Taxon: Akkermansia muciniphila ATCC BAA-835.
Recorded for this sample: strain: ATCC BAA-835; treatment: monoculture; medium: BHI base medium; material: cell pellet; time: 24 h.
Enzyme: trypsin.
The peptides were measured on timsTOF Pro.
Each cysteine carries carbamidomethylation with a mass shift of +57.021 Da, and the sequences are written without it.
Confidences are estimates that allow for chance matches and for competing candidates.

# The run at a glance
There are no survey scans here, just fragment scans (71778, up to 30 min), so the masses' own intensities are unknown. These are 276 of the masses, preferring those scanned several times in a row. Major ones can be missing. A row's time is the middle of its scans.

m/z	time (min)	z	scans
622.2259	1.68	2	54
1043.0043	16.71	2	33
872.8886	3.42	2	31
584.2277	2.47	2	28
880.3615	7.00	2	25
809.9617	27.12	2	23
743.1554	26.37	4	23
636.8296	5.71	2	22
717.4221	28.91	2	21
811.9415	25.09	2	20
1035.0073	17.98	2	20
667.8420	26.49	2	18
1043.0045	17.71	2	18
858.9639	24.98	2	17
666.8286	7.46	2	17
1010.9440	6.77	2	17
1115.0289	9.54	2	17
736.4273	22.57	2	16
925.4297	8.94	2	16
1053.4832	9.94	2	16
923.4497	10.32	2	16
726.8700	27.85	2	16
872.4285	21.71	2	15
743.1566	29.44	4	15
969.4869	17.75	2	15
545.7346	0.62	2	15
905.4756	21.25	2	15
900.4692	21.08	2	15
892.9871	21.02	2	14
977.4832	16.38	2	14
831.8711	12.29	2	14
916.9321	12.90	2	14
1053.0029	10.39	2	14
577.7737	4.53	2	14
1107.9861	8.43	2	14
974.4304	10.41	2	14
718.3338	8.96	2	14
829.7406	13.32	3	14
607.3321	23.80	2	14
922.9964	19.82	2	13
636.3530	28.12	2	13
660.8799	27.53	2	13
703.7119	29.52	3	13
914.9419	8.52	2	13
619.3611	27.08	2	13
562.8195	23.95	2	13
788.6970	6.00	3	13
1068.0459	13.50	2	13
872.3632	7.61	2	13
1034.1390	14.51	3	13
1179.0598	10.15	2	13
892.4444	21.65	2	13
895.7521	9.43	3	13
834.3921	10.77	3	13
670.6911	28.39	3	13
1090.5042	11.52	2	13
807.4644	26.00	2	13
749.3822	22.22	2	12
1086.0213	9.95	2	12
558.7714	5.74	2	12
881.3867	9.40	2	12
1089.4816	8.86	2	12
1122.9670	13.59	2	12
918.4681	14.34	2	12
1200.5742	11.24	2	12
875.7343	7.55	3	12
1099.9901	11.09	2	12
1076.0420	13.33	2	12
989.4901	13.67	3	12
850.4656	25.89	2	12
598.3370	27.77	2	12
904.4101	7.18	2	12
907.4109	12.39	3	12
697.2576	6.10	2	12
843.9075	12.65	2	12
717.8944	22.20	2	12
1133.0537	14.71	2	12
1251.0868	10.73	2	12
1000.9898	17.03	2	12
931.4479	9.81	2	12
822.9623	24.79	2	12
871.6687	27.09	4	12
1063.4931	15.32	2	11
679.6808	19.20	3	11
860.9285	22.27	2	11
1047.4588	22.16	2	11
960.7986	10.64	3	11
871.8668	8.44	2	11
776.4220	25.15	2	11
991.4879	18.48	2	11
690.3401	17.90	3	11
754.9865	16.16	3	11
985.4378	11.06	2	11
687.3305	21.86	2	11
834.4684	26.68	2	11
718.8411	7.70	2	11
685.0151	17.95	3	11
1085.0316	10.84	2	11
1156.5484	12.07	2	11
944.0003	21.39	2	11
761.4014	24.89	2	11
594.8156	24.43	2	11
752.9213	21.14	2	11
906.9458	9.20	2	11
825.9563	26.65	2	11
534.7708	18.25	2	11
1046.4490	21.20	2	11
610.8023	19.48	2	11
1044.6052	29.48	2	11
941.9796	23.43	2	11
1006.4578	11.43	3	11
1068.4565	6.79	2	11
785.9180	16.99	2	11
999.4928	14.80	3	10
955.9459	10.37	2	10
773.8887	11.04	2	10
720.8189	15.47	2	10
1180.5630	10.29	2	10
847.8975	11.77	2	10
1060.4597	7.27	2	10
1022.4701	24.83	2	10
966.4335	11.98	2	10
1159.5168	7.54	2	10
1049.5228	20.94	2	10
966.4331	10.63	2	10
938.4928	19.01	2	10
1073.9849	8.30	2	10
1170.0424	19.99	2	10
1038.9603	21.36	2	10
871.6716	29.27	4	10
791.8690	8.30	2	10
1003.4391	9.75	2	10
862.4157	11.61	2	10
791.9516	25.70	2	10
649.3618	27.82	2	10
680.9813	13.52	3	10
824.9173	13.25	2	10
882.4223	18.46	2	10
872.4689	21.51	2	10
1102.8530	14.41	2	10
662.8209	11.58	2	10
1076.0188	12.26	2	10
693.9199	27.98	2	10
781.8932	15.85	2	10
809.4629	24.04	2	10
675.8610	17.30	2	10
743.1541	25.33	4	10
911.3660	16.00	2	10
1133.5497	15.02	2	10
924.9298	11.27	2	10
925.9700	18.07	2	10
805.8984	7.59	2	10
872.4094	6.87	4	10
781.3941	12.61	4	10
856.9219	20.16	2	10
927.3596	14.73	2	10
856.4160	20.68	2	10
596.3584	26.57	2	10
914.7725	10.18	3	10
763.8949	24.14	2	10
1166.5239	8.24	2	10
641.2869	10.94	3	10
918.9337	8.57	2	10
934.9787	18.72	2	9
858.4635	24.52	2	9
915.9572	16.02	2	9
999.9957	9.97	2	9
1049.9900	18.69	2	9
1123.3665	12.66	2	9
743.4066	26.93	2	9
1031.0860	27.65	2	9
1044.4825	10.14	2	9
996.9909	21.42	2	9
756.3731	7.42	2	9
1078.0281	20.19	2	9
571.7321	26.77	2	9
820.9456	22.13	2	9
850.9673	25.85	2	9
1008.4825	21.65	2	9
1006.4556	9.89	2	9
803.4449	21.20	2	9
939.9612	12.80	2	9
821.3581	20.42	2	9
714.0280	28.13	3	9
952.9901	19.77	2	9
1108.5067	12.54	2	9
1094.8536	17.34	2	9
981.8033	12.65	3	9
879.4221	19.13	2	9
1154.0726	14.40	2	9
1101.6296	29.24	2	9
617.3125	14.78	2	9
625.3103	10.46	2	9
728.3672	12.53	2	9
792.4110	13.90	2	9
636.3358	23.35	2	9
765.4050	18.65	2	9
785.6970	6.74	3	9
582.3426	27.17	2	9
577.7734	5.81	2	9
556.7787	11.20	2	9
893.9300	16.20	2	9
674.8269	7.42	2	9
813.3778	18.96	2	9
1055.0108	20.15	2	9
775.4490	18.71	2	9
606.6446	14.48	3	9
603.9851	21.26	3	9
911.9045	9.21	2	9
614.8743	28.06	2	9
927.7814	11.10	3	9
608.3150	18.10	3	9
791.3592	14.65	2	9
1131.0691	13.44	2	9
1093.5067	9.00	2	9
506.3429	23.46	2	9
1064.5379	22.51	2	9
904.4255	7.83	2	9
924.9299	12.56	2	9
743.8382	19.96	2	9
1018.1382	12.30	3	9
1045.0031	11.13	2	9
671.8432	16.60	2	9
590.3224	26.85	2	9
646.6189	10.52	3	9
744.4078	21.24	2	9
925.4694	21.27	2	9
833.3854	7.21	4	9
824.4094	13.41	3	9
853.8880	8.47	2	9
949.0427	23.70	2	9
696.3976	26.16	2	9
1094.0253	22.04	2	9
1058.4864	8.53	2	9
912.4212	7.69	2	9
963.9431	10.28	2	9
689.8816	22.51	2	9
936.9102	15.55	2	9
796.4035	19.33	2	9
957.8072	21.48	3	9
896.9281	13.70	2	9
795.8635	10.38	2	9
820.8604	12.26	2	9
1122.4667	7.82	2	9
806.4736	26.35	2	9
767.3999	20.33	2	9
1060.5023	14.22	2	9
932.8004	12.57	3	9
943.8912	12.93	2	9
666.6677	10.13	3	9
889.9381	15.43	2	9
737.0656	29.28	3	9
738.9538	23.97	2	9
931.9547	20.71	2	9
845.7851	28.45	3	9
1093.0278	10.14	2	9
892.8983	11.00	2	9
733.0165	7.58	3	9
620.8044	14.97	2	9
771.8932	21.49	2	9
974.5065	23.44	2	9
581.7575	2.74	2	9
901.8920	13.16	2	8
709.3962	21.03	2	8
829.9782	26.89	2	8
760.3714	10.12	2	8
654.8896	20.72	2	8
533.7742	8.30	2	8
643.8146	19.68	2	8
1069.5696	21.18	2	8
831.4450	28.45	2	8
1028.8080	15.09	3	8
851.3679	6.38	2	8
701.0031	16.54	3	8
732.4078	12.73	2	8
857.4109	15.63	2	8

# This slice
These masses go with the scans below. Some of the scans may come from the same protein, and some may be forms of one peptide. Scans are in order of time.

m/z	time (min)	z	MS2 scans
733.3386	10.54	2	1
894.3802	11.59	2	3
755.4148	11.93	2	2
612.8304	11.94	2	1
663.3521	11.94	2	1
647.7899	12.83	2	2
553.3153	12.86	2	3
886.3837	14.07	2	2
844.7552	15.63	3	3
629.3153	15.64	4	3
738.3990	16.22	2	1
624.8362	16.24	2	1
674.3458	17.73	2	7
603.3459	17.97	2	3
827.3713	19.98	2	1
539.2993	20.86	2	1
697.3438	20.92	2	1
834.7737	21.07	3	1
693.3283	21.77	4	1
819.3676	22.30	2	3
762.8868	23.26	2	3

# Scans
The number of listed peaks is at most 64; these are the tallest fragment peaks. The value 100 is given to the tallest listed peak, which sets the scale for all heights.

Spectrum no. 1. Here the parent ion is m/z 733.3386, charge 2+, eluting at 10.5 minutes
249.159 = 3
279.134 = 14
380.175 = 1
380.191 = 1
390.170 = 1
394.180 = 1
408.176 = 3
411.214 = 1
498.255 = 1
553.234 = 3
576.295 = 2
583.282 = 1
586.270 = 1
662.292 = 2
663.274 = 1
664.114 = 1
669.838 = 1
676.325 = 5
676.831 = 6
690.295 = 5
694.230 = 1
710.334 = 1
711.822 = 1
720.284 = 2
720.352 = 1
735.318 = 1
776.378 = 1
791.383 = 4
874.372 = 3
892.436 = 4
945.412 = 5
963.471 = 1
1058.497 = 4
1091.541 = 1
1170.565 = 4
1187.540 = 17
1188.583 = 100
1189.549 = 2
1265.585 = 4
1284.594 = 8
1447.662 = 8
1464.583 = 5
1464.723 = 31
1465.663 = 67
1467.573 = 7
Fragment ions:
279.134 y2
408.176 y3
776.378 y7
1265.585 y11
553.234 b5
690.295 b6
394.180 b7(2+)
874.372 b8
945.412 b9
1058.497 b10
1187.540 b11
1284.594 b12
390.170 y3-H2O
1465.663 precursor
498.255 int PSAIE
Top hit: AETHNHPSAIEPY
Match confidence: high
Protein: Phosphoribosylformylglycinamidine synthase subunit PurL (purL, B2UP02)

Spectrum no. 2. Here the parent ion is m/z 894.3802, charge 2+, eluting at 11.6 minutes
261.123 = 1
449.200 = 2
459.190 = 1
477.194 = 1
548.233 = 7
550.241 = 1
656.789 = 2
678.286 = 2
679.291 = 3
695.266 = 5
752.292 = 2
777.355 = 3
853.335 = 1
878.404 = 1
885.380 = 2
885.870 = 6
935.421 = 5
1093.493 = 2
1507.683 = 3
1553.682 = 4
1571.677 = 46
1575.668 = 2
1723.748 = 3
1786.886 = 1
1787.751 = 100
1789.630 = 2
Fragment ions:
678.286 y5
777.355 y6
878.404 y7
935.421 y8
1093.493 y10
1571.677 y14
477.194 b4
548.233 b5
695.266 b6
752.292 b7
853.335 b8
1507.683 y14-CH4SO
1553.682 y14-H2O
459.190 b4-H2O
449.200 a4
885.380 precursor-H2O(2+)
885.870 precursor-NH3(2+)
1787.751 precursor
261.123 int PY
Top hit: TDPYAM(ox)GTGTVDECVR
Match confidence: high
Protein: Phosphoribosylformylglycinamidine synthase subunit PurL (purL, B2UP02)

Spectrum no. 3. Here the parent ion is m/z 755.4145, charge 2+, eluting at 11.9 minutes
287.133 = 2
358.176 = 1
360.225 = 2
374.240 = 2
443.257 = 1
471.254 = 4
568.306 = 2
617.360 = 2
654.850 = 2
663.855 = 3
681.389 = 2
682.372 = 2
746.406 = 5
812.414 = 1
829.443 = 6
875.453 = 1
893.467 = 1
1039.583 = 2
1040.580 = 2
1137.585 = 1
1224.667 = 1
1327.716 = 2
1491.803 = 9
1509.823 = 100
Fragment ions:
374.240 y3
617.360 y5
829.443 y7
1039.583 y9
1224.667 y11
471.254 b5
568.306 b6
681.389 b7
893.467 b9
682.372 b13(2+)
812.414 y7-NH3
654.850 y12-NH3(2+)
875.453 b9-H2O
746.406 precursor-H2O(2+)
1509.823 precursor
287.133 int TGQ
1040.580 y9 M+1
Top hit: ALTGQPLPDKDLNK
Match confidence: high
Protein: Phosphoribosylformylglycinamidine synthase subunit PurL (purL, B2UP02)

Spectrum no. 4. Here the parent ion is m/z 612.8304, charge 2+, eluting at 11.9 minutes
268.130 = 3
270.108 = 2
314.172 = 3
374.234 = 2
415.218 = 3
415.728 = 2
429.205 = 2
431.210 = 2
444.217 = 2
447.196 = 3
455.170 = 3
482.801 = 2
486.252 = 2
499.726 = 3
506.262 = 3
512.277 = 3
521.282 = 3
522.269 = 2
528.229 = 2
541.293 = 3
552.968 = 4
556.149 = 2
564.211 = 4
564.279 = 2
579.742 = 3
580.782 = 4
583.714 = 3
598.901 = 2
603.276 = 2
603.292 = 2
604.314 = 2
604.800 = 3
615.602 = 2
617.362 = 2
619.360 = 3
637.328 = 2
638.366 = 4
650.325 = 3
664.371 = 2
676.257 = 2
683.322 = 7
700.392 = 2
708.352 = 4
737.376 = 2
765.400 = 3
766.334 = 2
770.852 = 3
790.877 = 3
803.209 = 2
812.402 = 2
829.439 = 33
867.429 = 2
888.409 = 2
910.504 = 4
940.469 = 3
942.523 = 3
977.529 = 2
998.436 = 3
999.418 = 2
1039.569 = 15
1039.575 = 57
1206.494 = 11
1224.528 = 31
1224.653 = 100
Relative to scan 3, the neutral mass is about 285.17 Da lighter. Recurring here: scan 3's y3, y5, y7 and y9.
Fragment ions:
374.234 y3
617.362 y5
829.439 y7
415.218 y7(2+)
942.523 y8
1039.575 y9
604.314 precursor-NH3(2+)
1224.653 precursor
Top hit: GQPLPDKDLNK
Match confidence: fairly high
Protein: Phosphoribosylformylglycinamidine synthase subunit PurL (purL, B2UP02)

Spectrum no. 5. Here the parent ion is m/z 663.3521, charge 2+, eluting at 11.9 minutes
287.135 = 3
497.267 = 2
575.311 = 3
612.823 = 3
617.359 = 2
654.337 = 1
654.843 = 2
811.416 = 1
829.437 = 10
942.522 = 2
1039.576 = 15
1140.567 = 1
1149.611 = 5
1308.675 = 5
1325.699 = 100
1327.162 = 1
Relative to scan 4, the neutral mass is about 101.04 Da heavier. Shared peaks include scan 4's y5, y7, y8 and y9.
Fragment ions:
617.359 y5
829.437 y7
942.522 y8
1039.576 y9
612.823 y11(2+)
287.135 b3
497.267 b5
811.416 y7-H2O
1149.611 y10-H2O
575.311 y10-H2O(2+)
654.843 precursor-NH3(2+)
1325.699 precursor
Top hit: TGQPLPDKDLNK
Match confidence: fairly high
Protein: Phosphoribosylformylglycinamidine synthase subunit PurL (purL, B2UP02)

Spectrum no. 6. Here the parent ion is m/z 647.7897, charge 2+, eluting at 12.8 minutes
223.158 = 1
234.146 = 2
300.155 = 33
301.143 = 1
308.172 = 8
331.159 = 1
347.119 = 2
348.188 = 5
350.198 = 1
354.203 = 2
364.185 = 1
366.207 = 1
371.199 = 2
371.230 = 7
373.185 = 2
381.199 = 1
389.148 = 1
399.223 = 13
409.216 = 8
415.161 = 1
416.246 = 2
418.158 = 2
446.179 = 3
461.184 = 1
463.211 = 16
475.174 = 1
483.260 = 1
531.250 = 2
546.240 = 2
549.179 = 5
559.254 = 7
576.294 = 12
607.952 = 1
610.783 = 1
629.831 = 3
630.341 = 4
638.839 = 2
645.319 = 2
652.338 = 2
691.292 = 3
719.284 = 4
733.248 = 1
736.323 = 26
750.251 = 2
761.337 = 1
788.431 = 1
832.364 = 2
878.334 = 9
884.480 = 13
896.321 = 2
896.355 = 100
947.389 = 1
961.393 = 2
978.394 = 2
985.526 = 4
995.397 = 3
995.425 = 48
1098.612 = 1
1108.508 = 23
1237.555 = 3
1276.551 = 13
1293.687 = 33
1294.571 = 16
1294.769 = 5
Fragment ions:
234.146 y2
348.188 y3
463.211 y4
576.294 y5
736.323 y6
896.355 y7
995.425 y8
1108.508 y9
1237.555 y10
300.155 b3
399.223 b4
559.254 b5
719.284 b6
832.364 b7
947.389 b8
331.159 y3-NH3
878.334 y7-H2O
978.394 y8-NH3
546.240 y9-NH3(2+)
371.230 a4
691.292 a6
1294.571 precursor
389.148 int CLD
549.179 int CCLD
Top hit: GELVCCLDNSK
Match confidence: high
Protein: Phosphoribosylformylglycinamidine synthase subunit PurL (purL, B2UP02)
Further peaks fit a co-eluting peptide: GHLTPDSVPLTR, 2+, precursor 646.85. Ions: b3 308.172, b4 409.216, y8 884.480, y9 985.526, y10 1098.612

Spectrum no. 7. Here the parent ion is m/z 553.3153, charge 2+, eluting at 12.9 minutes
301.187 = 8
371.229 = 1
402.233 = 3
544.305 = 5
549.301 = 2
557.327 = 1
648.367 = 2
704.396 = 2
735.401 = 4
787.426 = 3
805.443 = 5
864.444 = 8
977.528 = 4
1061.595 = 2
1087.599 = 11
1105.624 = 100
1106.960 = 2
Fragment ions:
301.187 y3
402.233 y4
549.301 y5
648.367 y6
735.401 y7
864.444 y8
977.528 y9
371.229 b3
557.327 b5
704.396 b6
805.443 b7
787.426 b7-H2O
544.305 precursor-H2O(2+)
1105.624 precursor
Top hit: KLESVFTPGK
Match confidence: high
Protein: Phosphoribosylformylglycinamidine synthase subunit PurL (purL, B2UP02)

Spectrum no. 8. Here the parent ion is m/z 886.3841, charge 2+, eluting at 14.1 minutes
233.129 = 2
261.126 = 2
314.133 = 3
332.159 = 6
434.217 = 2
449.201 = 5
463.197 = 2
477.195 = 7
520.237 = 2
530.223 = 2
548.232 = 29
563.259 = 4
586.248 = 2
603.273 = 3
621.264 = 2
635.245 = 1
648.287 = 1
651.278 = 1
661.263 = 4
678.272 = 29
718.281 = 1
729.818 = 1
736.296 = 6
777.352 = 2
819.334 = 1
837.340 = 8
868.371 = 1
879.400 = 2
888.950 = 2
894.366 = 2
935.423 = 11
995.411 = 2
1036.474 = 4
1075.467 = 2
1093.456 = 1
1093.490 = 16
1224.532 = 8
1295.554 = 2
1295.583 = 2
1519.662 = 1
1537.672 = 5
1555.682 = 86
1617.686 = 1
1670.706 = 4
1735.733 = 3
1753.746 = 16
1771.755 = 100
Relative to scan 2, this peptide measures about 15.99 Da lighter. The peaks in common include scan 2's b4, b5, y6, y8 and y10. Shifted by that mass: that scan's b7 to 736.296, b8 to 837.340, y14 to 1555.682.
Fragment ions:
434.217 y3
563.259 y4
777.352 y6
935.423 y8
1036.474 y9
1093.490 y10
1224.532 y11
648.287 y12(2+)
729.818 y13(2+)
1555.682 y14
1670.706 y15
314.133 b3
477.195 b4
548.232 b5
736.296 b7
837.340 b8
894.366 b9
995.411 b10
1537.672 y14-H2O
530.223 b5-H2O
661.263 b6-H2O
718.281 b7-H2O
819.334 b8-H2O
449.201 a4
520.237 a5
1771.755 precursor
332.159 int PYA
463.197 int PYAM
621.264 int PYAMGT
Top hit: TDPYAMGTGTVDECVR
Match confidence: high
Protein: Phosphoribosylformylglycinamidine synthase subunit PurL (purL, B2UP02)

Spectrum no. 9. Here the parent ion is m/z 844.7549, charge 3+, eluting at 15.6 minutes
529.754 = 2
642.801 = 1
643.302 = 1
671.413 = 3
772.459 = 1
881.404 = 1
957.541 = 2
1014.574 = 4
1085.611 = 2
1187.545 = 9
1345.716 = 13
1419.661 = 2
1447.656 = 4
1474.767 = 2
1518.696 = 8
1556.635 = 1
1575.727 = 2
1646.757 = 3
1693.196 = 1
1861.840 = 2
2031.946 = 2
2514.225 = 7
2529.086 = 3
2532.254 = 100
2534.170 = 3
Relative to scan 1, the neutral mass is about 1066.58 Da heavier. Shared peaks include that scan's b11. Moved by the same mass: scan 1's y2 to 1345.716 (y14 here), y3 to 1474.767 (y15 here).
Fragment ions:
671.413 y7
772.459 y8
957.541 y10
1014.574 y11
1085.611 y12
1345.716 y14
1474.767 y15
529.754 b10(2+)
1187.545 b11
642.801 b12(2+)
1447.656 b13
1518.696 b14
1575.727 b15
1646.757 b16
1861.840 b18
2031.946 b20
1419.661 a13
2532.254 precursor
643.302 b12(2+) M+1
Top hit: AETHNHPSAIEPYAGANTGLGGVIR
Match confidence: fairly high
Protein: Phosphoribosylformylglycinamidine synthase subunit PurL (purL, B2UP02)

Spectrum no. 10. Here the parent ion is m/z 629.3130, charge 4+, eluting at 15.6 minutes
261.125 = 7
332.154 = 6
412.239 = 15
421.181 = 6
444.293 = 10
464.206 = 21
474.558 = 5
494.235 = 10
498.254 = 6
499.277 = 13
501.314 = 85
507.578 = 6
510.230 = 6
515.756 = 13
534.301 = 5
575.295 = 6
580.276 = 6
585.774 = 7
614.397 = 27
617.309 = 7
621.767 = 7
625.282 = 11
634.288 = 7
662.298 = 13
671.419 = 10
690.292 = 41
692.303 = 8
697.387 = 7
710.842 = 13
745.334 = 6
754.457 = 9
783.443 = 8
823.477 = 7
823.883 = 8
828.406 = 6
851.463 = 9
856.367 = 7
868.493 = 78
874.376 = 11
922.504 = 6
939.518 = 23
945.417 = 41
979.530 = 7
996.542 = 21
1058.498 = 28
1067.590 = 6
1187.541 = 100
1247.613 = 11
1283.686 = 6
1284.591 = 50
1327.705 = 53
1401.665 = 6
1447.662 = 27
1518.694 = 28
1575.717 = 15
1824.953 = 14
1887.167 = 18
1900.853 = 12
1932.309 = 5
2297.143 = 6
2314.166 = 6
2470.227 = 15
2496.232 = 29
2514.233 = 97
Relative to scan 9, this peptide measures about 18.02 Da lighter. The peaks in common include that scan's b11, b13, b14, b15 and y7. Shifted by that mass: scan 9's y12 to 1067.590, y14 to 1327.705.
Fragment ions:
444.293 y4
501.314 y5
614.397 y6
671.419 y7
754.457 y8
868.493 y9
1067.590 y12
534.301 y12(2+)
1327.705 y14
1824.953 y19
2314.166 y23
690.292 b6
874.376 b8
945.417 b9
1058.498 b10
1187.541 b11
1284.591 b12
1447.662 b13
1518.694 b14
1575.717 b15
823.883 b16(2+)
1900.853 b19
634.288 b19(3+)
851.463 y9-NH3
922.504 y10-NH3
979.530 y11-NH3
2297.143 y23-NH3
421.181 b4-H2O
856.367 b8-H2O
464.206 b9-H2O(2+)
662.298 a6
2514.233 precursor
498.254 int PSAIE
Top hit: AETHNHPSAIEPYAGANT(-h2o)GLGGVIR
Match confidence: fairly high
Protein: Phosphoribosylformylglycinamidine synthase subunit PurL (purL, B2UP02)

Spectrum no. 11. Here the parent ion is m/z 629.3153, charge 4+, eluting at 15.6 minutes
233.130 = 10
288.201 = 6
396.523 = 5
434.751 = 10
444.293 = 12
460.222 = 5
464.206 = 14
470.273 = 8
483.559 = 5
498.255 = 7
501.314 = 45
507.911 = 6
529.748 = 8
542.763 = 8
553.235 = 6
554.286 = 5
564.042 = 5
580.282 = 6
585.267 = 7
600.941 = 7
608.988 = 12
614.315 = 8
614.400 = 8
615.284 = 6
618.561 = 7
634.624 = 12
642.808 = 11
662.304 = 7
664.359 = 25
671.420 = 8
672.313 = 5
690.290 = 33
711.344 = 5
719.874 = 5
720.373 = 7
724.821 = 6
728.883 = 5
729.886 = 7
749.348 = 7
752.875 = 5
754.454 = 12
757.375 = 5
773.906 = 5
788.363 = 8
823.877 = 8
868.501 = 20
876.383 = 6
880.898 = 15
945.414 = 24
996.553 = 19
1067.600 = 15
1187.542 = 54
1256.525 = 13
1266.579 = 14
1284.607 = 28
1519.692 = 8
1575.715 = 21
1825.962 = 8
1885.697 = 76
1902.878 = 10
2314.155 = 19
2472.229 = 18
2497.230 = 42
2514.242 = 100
The same precursor as scan 10 and at about the same time. Shared peaks include scan 10's y4, y5, y6, y7, y8, y9, y12 and y23.
Fragment ions:
288.201 y2
444.293 y4
501.314 y5
614.400 y6
671.420 y7
754.454 y8
868.501 y9
434.751 y9(2+)
470.273 y10(2+)
996.553 y11
1067.600 y12
664.359 y14(2+)
728.883 y15(2+)
2314.155 y23
553.235 b5
690.290 b6
945.414 b9
529.748 b10(2+)
1187.542 b11
396.523 b11(3+)
1284.607 b12
642.808 b12(2+)
1575.715 b15
788.363 b15(2+)
823.877 b16(2+)
880.898 b17(2+)
615.284 b18(3+)
719.874 y15-H2O(2+)
720.373 y15-NH3(2+)
464.206 b9-H2O(2+)
585.267 b11-H2O(2+)
1266.579 b12-H2O
662.304 a6
2514.242 precursor
460.222 int PYAGA
498.255 int PSAIE
Top hit: AETHNHPSAIEPYAGANT(-h2o)GLGGVIR
Match confidence: fairly high
Protein: Phosphoribosylformylglycinamidine synthase subunit PurL (purL, B2UP02)

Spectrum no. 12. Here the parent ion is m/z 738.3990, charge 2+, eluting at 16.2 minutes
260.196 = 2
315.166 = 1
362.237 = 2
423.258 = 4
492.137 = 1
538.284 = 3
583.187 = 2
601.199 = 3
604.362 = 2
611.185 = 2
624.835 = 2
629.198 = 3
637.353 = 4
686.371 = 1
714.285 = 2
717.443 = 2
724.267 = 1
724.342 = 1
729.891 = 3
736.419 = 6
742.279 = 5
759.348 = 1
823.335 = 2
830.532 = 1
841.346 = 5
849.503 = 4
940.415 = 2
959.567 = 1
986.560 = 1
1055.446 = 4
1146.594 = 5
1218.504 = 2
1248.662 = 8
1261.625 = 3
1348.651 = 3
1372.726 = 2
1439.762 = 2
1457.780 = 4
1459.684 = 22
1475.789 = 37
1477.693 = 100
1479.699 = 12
Fragment ions:
362.237 y3
604.362 y5
717.443 y6
830.532 y7
959.567 y8
1248.662 y11
624.835 y11(2+)
315.166 b3
759.348 b7
729.891 precursor-NH3(2+)
1475.789 precursor
Top hit: NLSSDELLELSKK
Match confidence: fairly high
Protein: Phosphoribosylformylglycinamidine synthase subunit PurL (purL, B2UP02)
Further peaks fit a co-eluting peptide: ESDCHLVVDYLK, 2+, precursor 739.35. Ions: y2 260.196, y3 423.258, b4 492.137, y4 538.284, b5 629.198, y5 637.353, y6 736.419, b6 742.279, b7 841.346, y7 849.503, b8 940.415, y8 986.560, b9 1055.446, y9 1146.594, b10 1218.504, y10 1261.625, y11 1348.651

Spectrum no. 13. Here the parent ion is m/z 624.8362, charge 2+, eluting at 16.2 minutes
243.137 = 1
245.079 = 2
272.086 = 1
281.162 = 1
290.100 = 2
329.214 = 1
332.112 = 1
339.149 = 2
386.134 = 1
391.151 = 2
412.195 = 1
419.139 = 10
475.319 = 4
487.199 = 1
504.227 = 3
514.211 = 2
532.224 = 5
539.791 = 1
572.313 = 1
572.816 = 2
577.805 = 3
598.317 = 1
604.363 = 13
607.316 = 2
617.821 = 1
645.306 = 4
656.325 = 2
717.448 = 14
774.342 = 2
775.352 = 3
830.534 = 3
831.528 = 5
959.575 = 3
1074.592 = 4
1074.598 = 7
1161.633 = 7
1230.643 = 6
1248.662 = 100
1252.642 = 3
Against scan 12, this peptide measures about 227.13 Da lighter. The peaks in common include scan 12's y5, y6, y7 and y8. Shifted by that mass: that scan's b7 to 532.224 (b5 here).
Fragment ions:
475.319 y4
604.363 y5
717.448 y6
830.534 y7
959.575 y8
1074.598 y9
1161.633 y10
290.100 b3
419.139 b4
532.224 b5
645.306 b6
774.342 b7
572.313 y10-H2O(2+)
272.086 b3-H2O
514.211 b5-H2O
504.227 a5
1248.662 precursor
Top hit: SSDELLELSKK
Match confidence: high
Protein: Phosphoribosylformylglycinamidine synthase subunit PurL (purL, B2UP02)

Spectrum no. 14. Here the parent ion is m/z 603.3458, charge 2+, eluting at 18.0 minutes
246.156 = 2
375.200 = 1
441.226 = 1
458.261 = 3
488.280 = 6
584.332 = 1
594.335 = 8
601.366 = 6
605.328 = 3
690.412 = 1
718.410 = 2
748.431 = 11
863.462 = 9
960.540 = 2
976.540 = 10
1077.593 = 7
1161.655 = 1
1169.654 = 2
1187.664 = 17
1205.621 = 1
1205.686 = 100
Fragment ions:
246.156 y2
375.200 y3
488.280 y4
601.366 y5
748.431 y6
863.462 y7
976.540 y8
1077.593 y9
458.261 b4
605.328 b5
718.410 b6
960.540 b8
584.332 y5-NH3
690.412 a6
594.335 precursor-H2O(2+)
1205.686 precursor
Top hit: KTLDFILEAR
Match confidence: high
Protein: Phosphoribosylformylglycinamidine synthase subunit PurL (purL, B2UP02)

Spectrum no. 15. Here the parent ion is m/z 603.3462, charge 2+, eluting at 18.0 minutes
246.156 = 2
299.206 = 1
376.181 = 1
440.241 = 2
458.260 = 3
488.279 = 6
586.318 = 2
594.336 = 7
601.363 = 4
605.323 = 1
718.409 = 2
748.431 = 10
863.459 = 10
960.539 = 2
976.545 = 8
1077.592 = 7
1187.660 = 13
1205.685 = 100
The same precursor as scan 14 and at about the same time. Shared peaks include scan 14's b8, y2, y4, y5, y6, y7, y8 and y9.
Fragment ions:
246.156 y2
488.279 y4
601.363 y5
748.431 y6
863.459 y7
976.545 y8
1077.592 y9
458.260 b4
605.323 b5
718.409 b6
960.539 b8
594.336 precursor-H2O(2+)
1205.685 precursor
Top hit: KTLDFILEAR
Match confidence: high
Protein: Phosphoribosylformylglycinamidine synthase subunit PurL (purL, B2UP02)

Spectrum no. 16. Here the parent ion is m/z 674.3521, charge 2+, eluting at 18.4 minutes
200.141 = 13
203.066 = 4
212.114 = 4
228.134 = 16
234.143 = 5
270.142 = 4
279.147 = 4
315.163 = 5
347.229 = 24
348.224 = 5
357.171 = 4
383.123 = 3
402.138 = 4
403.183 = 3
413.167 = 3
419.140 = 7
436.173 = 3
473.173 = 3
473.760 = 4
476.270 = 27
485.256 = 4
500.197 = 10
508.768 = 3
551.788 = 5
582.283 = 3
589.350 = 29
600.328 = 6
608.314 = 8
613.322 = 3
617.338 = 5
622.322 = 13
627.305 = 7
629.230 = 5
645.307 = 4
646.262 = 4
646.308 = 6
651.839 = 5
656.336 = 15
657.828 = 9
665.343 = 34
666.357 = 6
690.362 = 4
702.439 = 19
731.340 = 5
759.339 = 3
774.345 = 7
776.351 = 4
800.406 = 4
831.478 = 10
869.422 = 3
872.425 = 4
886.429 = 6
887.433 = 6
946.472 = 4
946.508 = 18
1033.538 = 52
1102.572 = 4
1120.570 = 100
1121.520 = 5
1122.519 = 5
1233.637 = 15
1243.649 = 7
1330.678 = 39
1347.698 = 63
Relative to scan 12, this peptide measures about 128.09 Da lighter. The peaks in common include scan 12's b3 and b7. Shifted by that mass: scan 12's y3 to 234.143 (y2 here), y5 to 476.270 (y4 here), y6 to 589.350 (y5 here), y7 to 702.439 (y6 here), y8 to 831.478 (y7 here).
Fragment ions:
234.143 y2
347.229 y3
476.270 y4
589.350 y5
702.439 y6
831.478 y7
946.508 y8
473.760 y8(2+)
1033.538 y9
1120.570 y10
1233.637 y11
617.338 y11(2+)
228.134 b2
315.163 b3
646.262 b6
759.339 b7
872.425 b8
508.768 y9-NH3(2+)
1102.572 y10-H2O
551.788 y10-H2O(2+)
500.197 b5-NH3
629.230 b6-NH3
200.141 a2
665.343 precursor-H2O(2+)
1347.698 precursor
203.066 int SD
403.183 int LSSD
419.140 int SSDE
485.256 int ELLE
Top hit: NLSSDELLELSK
Match confidence: high
Protein: Phosphoribosylformylglycinamidine synthase subunit PurL (purL, B2UP02)

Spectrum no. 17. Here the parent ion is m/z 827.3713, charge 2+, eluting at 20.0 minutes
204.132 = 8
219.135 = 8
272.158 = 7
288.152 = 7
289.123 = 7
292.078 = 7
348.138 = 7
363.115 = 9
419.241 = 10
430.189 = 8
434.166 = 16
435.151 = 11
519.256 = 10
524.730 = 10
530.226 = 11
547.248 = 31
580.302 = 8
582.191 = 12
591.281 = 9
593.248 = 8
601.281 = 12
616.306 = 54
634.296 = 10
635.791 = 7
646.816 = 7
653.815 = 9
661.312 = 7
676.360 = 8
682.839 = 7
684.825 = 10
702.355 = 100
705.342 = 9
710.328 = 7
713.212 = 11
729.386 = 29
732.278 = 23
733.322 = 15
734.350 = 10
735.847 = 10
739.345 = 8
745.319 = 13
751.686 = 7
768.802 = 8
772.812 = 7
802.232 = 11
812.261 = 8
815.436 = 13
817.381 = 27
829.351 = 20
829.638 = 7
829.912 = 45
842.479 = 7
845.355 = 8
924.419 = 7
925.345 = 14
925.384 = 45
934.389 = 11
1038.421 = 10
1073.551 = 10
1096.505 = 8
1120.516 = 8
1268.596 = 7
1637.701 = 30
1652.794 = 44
Fragment ions:
204.132 y2
519.256 y4
616.306 y5
729.386 y6
842.479 y7
1073.551 y9
292.078 b2
363.115 b3
812.261 b7
925.345 b8
1038.421 b9
Top hit: CMAM(ox)ACAILPEWGK
Match confidence: fairly high
Protein: Phosphoribosylformylglycinamidine synthase subunit PurL (purL, B2UP02)

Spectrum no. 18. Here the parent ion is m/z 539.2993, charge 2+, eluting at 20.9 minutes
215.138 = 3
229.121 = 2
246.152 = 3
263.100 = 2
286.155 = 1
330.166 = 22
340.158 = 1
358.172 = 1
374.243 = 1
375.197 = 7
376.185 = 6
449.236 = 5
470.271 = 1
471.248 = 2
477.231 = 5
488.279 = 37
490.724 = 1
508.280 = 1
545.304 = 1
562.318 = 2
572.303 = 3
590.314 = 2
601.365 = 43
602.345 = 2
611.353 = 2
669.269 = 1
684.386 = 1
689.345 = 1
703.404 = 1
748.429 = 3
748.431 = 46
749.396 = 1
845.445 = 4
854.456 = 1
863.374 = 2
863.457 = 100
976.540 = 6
Relative to scan 14, this peptide measures about 128.09 Da lighter. The peaks in common include that scan's y2, y3, y4, y5, y6, y7 and y8. Shifted by that mass: that scan's b4 to 330.166 (b3 here), b5 to 477.231 (b4 here), b6 to 590.314 (b5 here).
Fragment ions:
246.152 y2
375.197 y3
488.279 y4
601.365 y5
748.431 y6
863.457 y7
976.540 y8
215.138 b2
330.166 b3
477.231 b4
590.314 b5
703.404 b6
358.172 y3-NH3
470.271 y4-H2O
845.445 y7-H2O
572.303 b5-H2O
449.236 a4
562.318 a5
263.100 int DF
374.243 int FIL
376.185 int LDF
Top hit: TLDFILEAR
Match confidence: high
Protein: Phosphoribosylformylglycinamidine synthase subunit PurL (purL, B2UP02)

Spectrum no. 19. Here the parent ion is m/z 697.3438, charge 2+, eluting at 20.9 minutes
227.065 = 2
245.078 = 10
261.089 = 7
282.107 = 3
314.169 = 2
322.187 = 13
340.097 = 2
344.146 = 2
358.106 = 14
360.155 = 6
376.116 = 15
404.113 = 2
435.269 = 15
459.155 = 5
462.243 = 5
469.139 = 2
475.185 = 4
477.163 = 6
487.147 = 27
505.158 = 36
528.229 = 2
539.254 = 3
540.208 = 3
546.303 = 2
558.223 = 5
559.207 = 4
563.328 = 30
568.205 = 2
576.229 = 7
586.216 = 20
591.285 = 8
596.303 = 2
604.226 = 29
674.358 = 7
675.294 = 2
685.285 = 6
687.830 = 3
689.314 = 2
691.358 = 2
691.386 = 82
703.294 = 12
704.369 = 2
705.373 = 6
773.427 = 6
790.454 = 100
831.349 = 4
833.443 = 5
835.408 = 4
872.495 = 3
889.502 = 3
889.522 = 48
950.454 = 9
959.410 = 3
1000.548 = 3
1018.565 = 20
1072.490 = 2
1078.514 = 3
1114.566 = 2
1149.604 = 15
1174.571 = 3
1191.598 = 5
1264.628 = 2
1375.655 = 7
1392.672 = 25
Fragment ions:
322.187 y2
435.269 y3
563.328 y4
691.386 y5
790.454 y6
889.522 y7
1018.565 y8
1149.604 y9
1264.628 y10
245.078 b2
376.116 b3
505.158 b4
604.226 b5
703.294 b6
831.349 b7
959.410 b8
1072.490 b9
546.303 y4-NH3
674.358 y5-NH3
773.427 y6-NH3
872.495 y7-NH3
1000.548 y8-H2O
227.065 b2-H2O
358.106 b3-H2O
487.147 b4-H2O
586.216 b5-H2O
685.285 b6-H2O
477.163 a4
576.229 a5
261.089 int ME
360.155 int MEV
475.185 int DMEV
Top hit: EDMEVVQQIFR
Match confidence: high
Protein: Phosphoribosylformylglycinamidine synthase subunit PurL (purL, B2UP02)
Further peaks fit a co-eluting peptide: AELQNMLETWR, 2+, precursor 695.84. Ions: b3 314.169, y3 462.243, y4 591.285, y5 704.369, y6 835.408

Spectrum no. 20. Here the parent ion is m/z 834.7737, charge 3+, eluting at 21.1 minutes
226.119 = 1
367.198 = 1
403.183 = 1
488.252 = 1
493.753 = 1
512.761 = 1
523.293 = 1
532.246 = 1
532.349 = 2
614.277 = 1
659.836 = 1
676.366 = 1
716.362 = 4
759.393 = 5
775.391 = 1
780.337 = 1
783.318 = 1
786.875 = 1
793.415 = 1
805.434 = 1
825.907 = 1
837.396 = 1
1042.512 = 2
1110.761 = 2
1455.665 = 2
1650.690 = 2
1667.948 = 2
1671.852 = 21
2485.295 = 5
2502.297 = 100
Fragment ions:
1042.512 y10
676.366 b6
512.761 y10-H2O(2+)
2502.297 precursor
Top hit: KLADTFQTELTVLGHSDDTGILK
Match confidence: low
Protein: Phosphoribosylformylglycinamidine synthase subunit PurL (purL, B2UP02), if the peptide is right

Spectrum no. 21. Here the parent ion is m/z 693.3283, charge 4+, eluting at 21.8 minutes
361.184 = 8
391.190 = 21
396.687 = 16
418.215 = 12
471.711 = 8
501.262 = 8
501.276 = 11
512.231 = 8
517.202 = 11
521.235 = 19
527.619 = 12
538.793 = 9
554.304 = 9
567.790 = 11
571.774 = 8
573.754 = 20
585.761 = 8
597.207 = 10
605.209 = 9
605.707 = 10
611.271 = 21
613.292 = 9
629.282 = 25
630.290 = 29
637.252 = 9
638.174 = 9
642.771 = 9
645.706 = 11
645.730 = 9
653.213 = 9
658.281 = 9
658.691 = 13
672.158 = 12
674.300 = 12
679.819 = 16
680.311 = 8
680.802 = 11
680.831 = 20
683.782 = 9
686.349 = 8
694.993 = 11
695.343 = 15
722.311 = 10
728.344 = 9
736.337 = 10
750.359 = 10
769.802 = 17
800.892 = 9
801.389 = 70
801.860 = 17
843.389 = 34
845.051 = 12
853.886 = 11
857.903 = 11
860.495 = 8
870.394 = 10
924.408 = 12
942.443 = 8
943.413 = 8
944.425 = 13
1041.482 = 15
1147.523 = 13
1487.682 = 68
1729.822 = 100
Fragment ions:
573.754 y9(2+)
630.290 y10(2+)
679.819 y11(2+)
1487.682 y12
800.892 y13(2+)
1729.822 y14
843.389 y21(3+)
629.282 b5
471.711 b8(2+)
1041.482 b9
521.235 b9(2+)
585.761 b10(2+)
611.271 b5-H2O
924.408 b8-H2O
512.231 b9-H2O(2+)
Top hit: EIDRDPTDVELEVIAQTWSEHCK
Match confidence: fairly high
Protein: Phosphoribosylformylglycinamidine synthase subunit PurL (purL, B2UP02)

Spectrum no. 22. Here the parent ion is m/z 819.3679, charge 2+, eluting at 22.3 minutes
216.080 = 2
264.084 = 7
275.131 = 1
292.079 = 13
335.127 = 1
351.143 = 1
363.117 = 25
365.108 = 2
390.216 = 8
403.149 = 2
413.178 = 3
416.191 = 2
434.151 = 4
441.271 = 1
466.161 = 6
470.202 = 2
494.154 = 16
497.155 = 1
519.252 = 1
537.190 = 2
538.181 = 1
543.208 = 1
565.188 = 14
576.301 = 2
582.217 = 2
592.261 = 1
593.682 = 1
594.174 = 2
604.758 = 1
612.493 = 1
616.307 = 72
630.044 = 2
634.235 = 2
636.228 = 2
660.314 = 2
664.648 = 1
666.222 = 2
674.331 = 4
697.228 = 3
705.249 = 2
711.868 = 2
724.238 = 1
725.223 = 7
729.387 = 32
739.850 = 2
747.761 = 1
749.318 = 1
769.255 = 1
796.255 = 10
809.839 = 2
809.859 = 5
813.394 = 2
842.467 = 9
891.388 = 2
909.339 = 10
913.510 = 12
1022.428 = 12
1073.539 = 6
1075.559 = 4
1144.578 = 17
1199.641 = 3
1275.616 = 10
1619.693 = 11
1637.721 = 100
Compared with scan 17, the neutral mass is about 16.01 Da lighter. The peaks in common include that scan's b2, b3, y4, y5, y6, y7 and y9. Moved by the same mass: scan 17's b7 to 796.255, b8 to 909.339, b9 to 1022.428.
Fragment ions:
390.216 y3
519.252 y4
616.307 y5
729.387 y6
842.467 y7
913.510 y8
1073.539 y9
1144.578 y10
1275.616 y11
292.079 b2
363.117 b3
494.154 b4
565.188 b5
725.223 b6
796.255 b7
909.339 b8
1022.428 b9
264.084 a2
335.127 a3
466.161 a4
697.228 a6
1637.721 precursor
413.178 int PEW
416.191 int ACAI
434.151 int AMAC
470.202 int PEWG
Top hit: CMAMACAILPEWGK
Match confidence: high
Protein: Phosphoribosylformylglycinamidine synthase subunit PurL (purL, B2UP02)

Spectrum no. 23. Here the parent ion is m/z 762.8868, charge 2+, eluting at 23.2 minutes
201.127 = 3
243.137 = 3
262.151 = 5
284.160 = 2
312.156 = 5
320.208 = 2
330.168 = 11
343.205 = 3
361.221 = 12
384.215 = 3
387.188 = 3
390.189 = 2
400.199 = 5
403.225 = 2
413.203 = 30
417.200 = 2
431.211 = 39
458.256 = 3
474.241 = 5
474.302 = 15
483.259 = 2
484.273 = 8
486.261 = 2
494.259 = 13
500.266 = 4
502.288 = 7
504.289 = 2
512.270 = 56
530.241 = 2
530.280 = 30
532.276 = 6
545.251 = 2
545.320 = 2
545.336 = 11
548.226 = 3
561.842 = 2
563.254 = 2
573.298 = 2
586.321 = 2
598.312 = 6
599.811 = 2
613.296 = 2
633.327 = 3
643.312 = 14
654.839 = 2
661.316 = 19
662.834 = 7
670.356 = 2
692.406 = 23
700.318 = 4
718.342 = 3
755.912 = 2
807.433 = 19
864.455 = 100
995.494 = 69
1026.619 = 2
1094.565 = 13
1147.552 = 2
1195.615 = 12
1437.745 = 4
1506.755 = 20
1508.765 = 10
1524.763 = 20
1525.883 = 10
Fragment ions:
262.151 y2
361.221 y3
474.302 y4
545.336 y5
692.406 y6
807.433 y7
864.455 y8
995.494 y9
1094.565 y10
1195.615 y11
598.312 y11(2+)
662.834 y12(2+)
1437.745 y13
201.127 b2
330.168 b3
431.211 b4
530.280 b5
661.316 b6
718.342 b7
343.205 y3-H2O
312.156 b3-H2O
413.203 b4-H2O
512.270 b5-H2O
643.312 b6-H2O
502.288 a5
633.327 a6
1524.763 precursor
Top hit: SLETVMGDFAIVSR
Match confidence: high
Protein: Phosphoribosylformylglycinamidine synthase subunit PurL (purL, B2UP02)

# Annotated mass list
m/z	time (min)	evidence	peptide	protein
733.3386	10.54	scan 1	AETHNHPSAIEPY	purL
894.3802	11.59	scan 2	TDPYAM(ox)GTGTVDECVR	purL
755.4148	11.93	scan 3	ALTGQPLPDKDLNK	purL
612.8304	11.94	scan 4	GQPLPDKDLNK	purL
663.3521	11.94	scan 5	TGQPLPDKDLNK	purL
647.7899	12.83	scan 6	GELVCCLDNSK	purL
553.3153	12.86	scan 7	KLESVFTPGK	purL
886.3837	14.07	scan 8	TDPYAMGTGTVDECVR	purL
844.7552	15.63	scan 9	AETHNHPSAIEPYAGANTGLGGVIR	purL
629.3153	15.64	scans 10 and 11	AETHNHPSAIEPYAGANT(-h2o)GLGGVIR	purL
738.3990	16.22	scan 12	NLSSDELLELSKK	purL
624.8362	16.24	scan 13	SSDELLELSKK	purL
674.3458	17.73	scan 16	NLSSDELLELSK	purL
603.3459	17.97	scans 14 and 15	KTLDFILEAR	purL
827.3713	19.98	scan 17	CMAM(ox)ACAILPEWGK	purL
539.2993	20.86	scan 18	TLDFILEAR	purL
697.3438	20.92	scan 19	EDMEVVQQIFR	purL
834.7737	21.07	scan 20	KLADTFQTELTVLGHSDDTGILK (uncertain)	purL, if the peptide is right
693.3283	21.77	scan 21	EIDRDPTDVELEVIAQTWSEHCK	purL
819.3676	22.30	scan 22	CMAMACAILPEWGK	purL
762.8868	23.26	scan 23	SLETVMGDFAIVSR	purL

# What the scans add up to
- Scans 1, 2, 3, 4, 5, 6, 7, 8, 9, 10, 11, 12, 13, 14, 15, 16, 17, 18, 19, 21, 22 and 23: 17 peptides of Phosphoribosylformylglycinamidine synthase subunit PurL (purL, B2UP02). These scans cover residues 13-25, 33-66, 132-156, 300-309, 407-417, 425-462 and 504-533 of its 800 residues. Scan 20 may belong here too.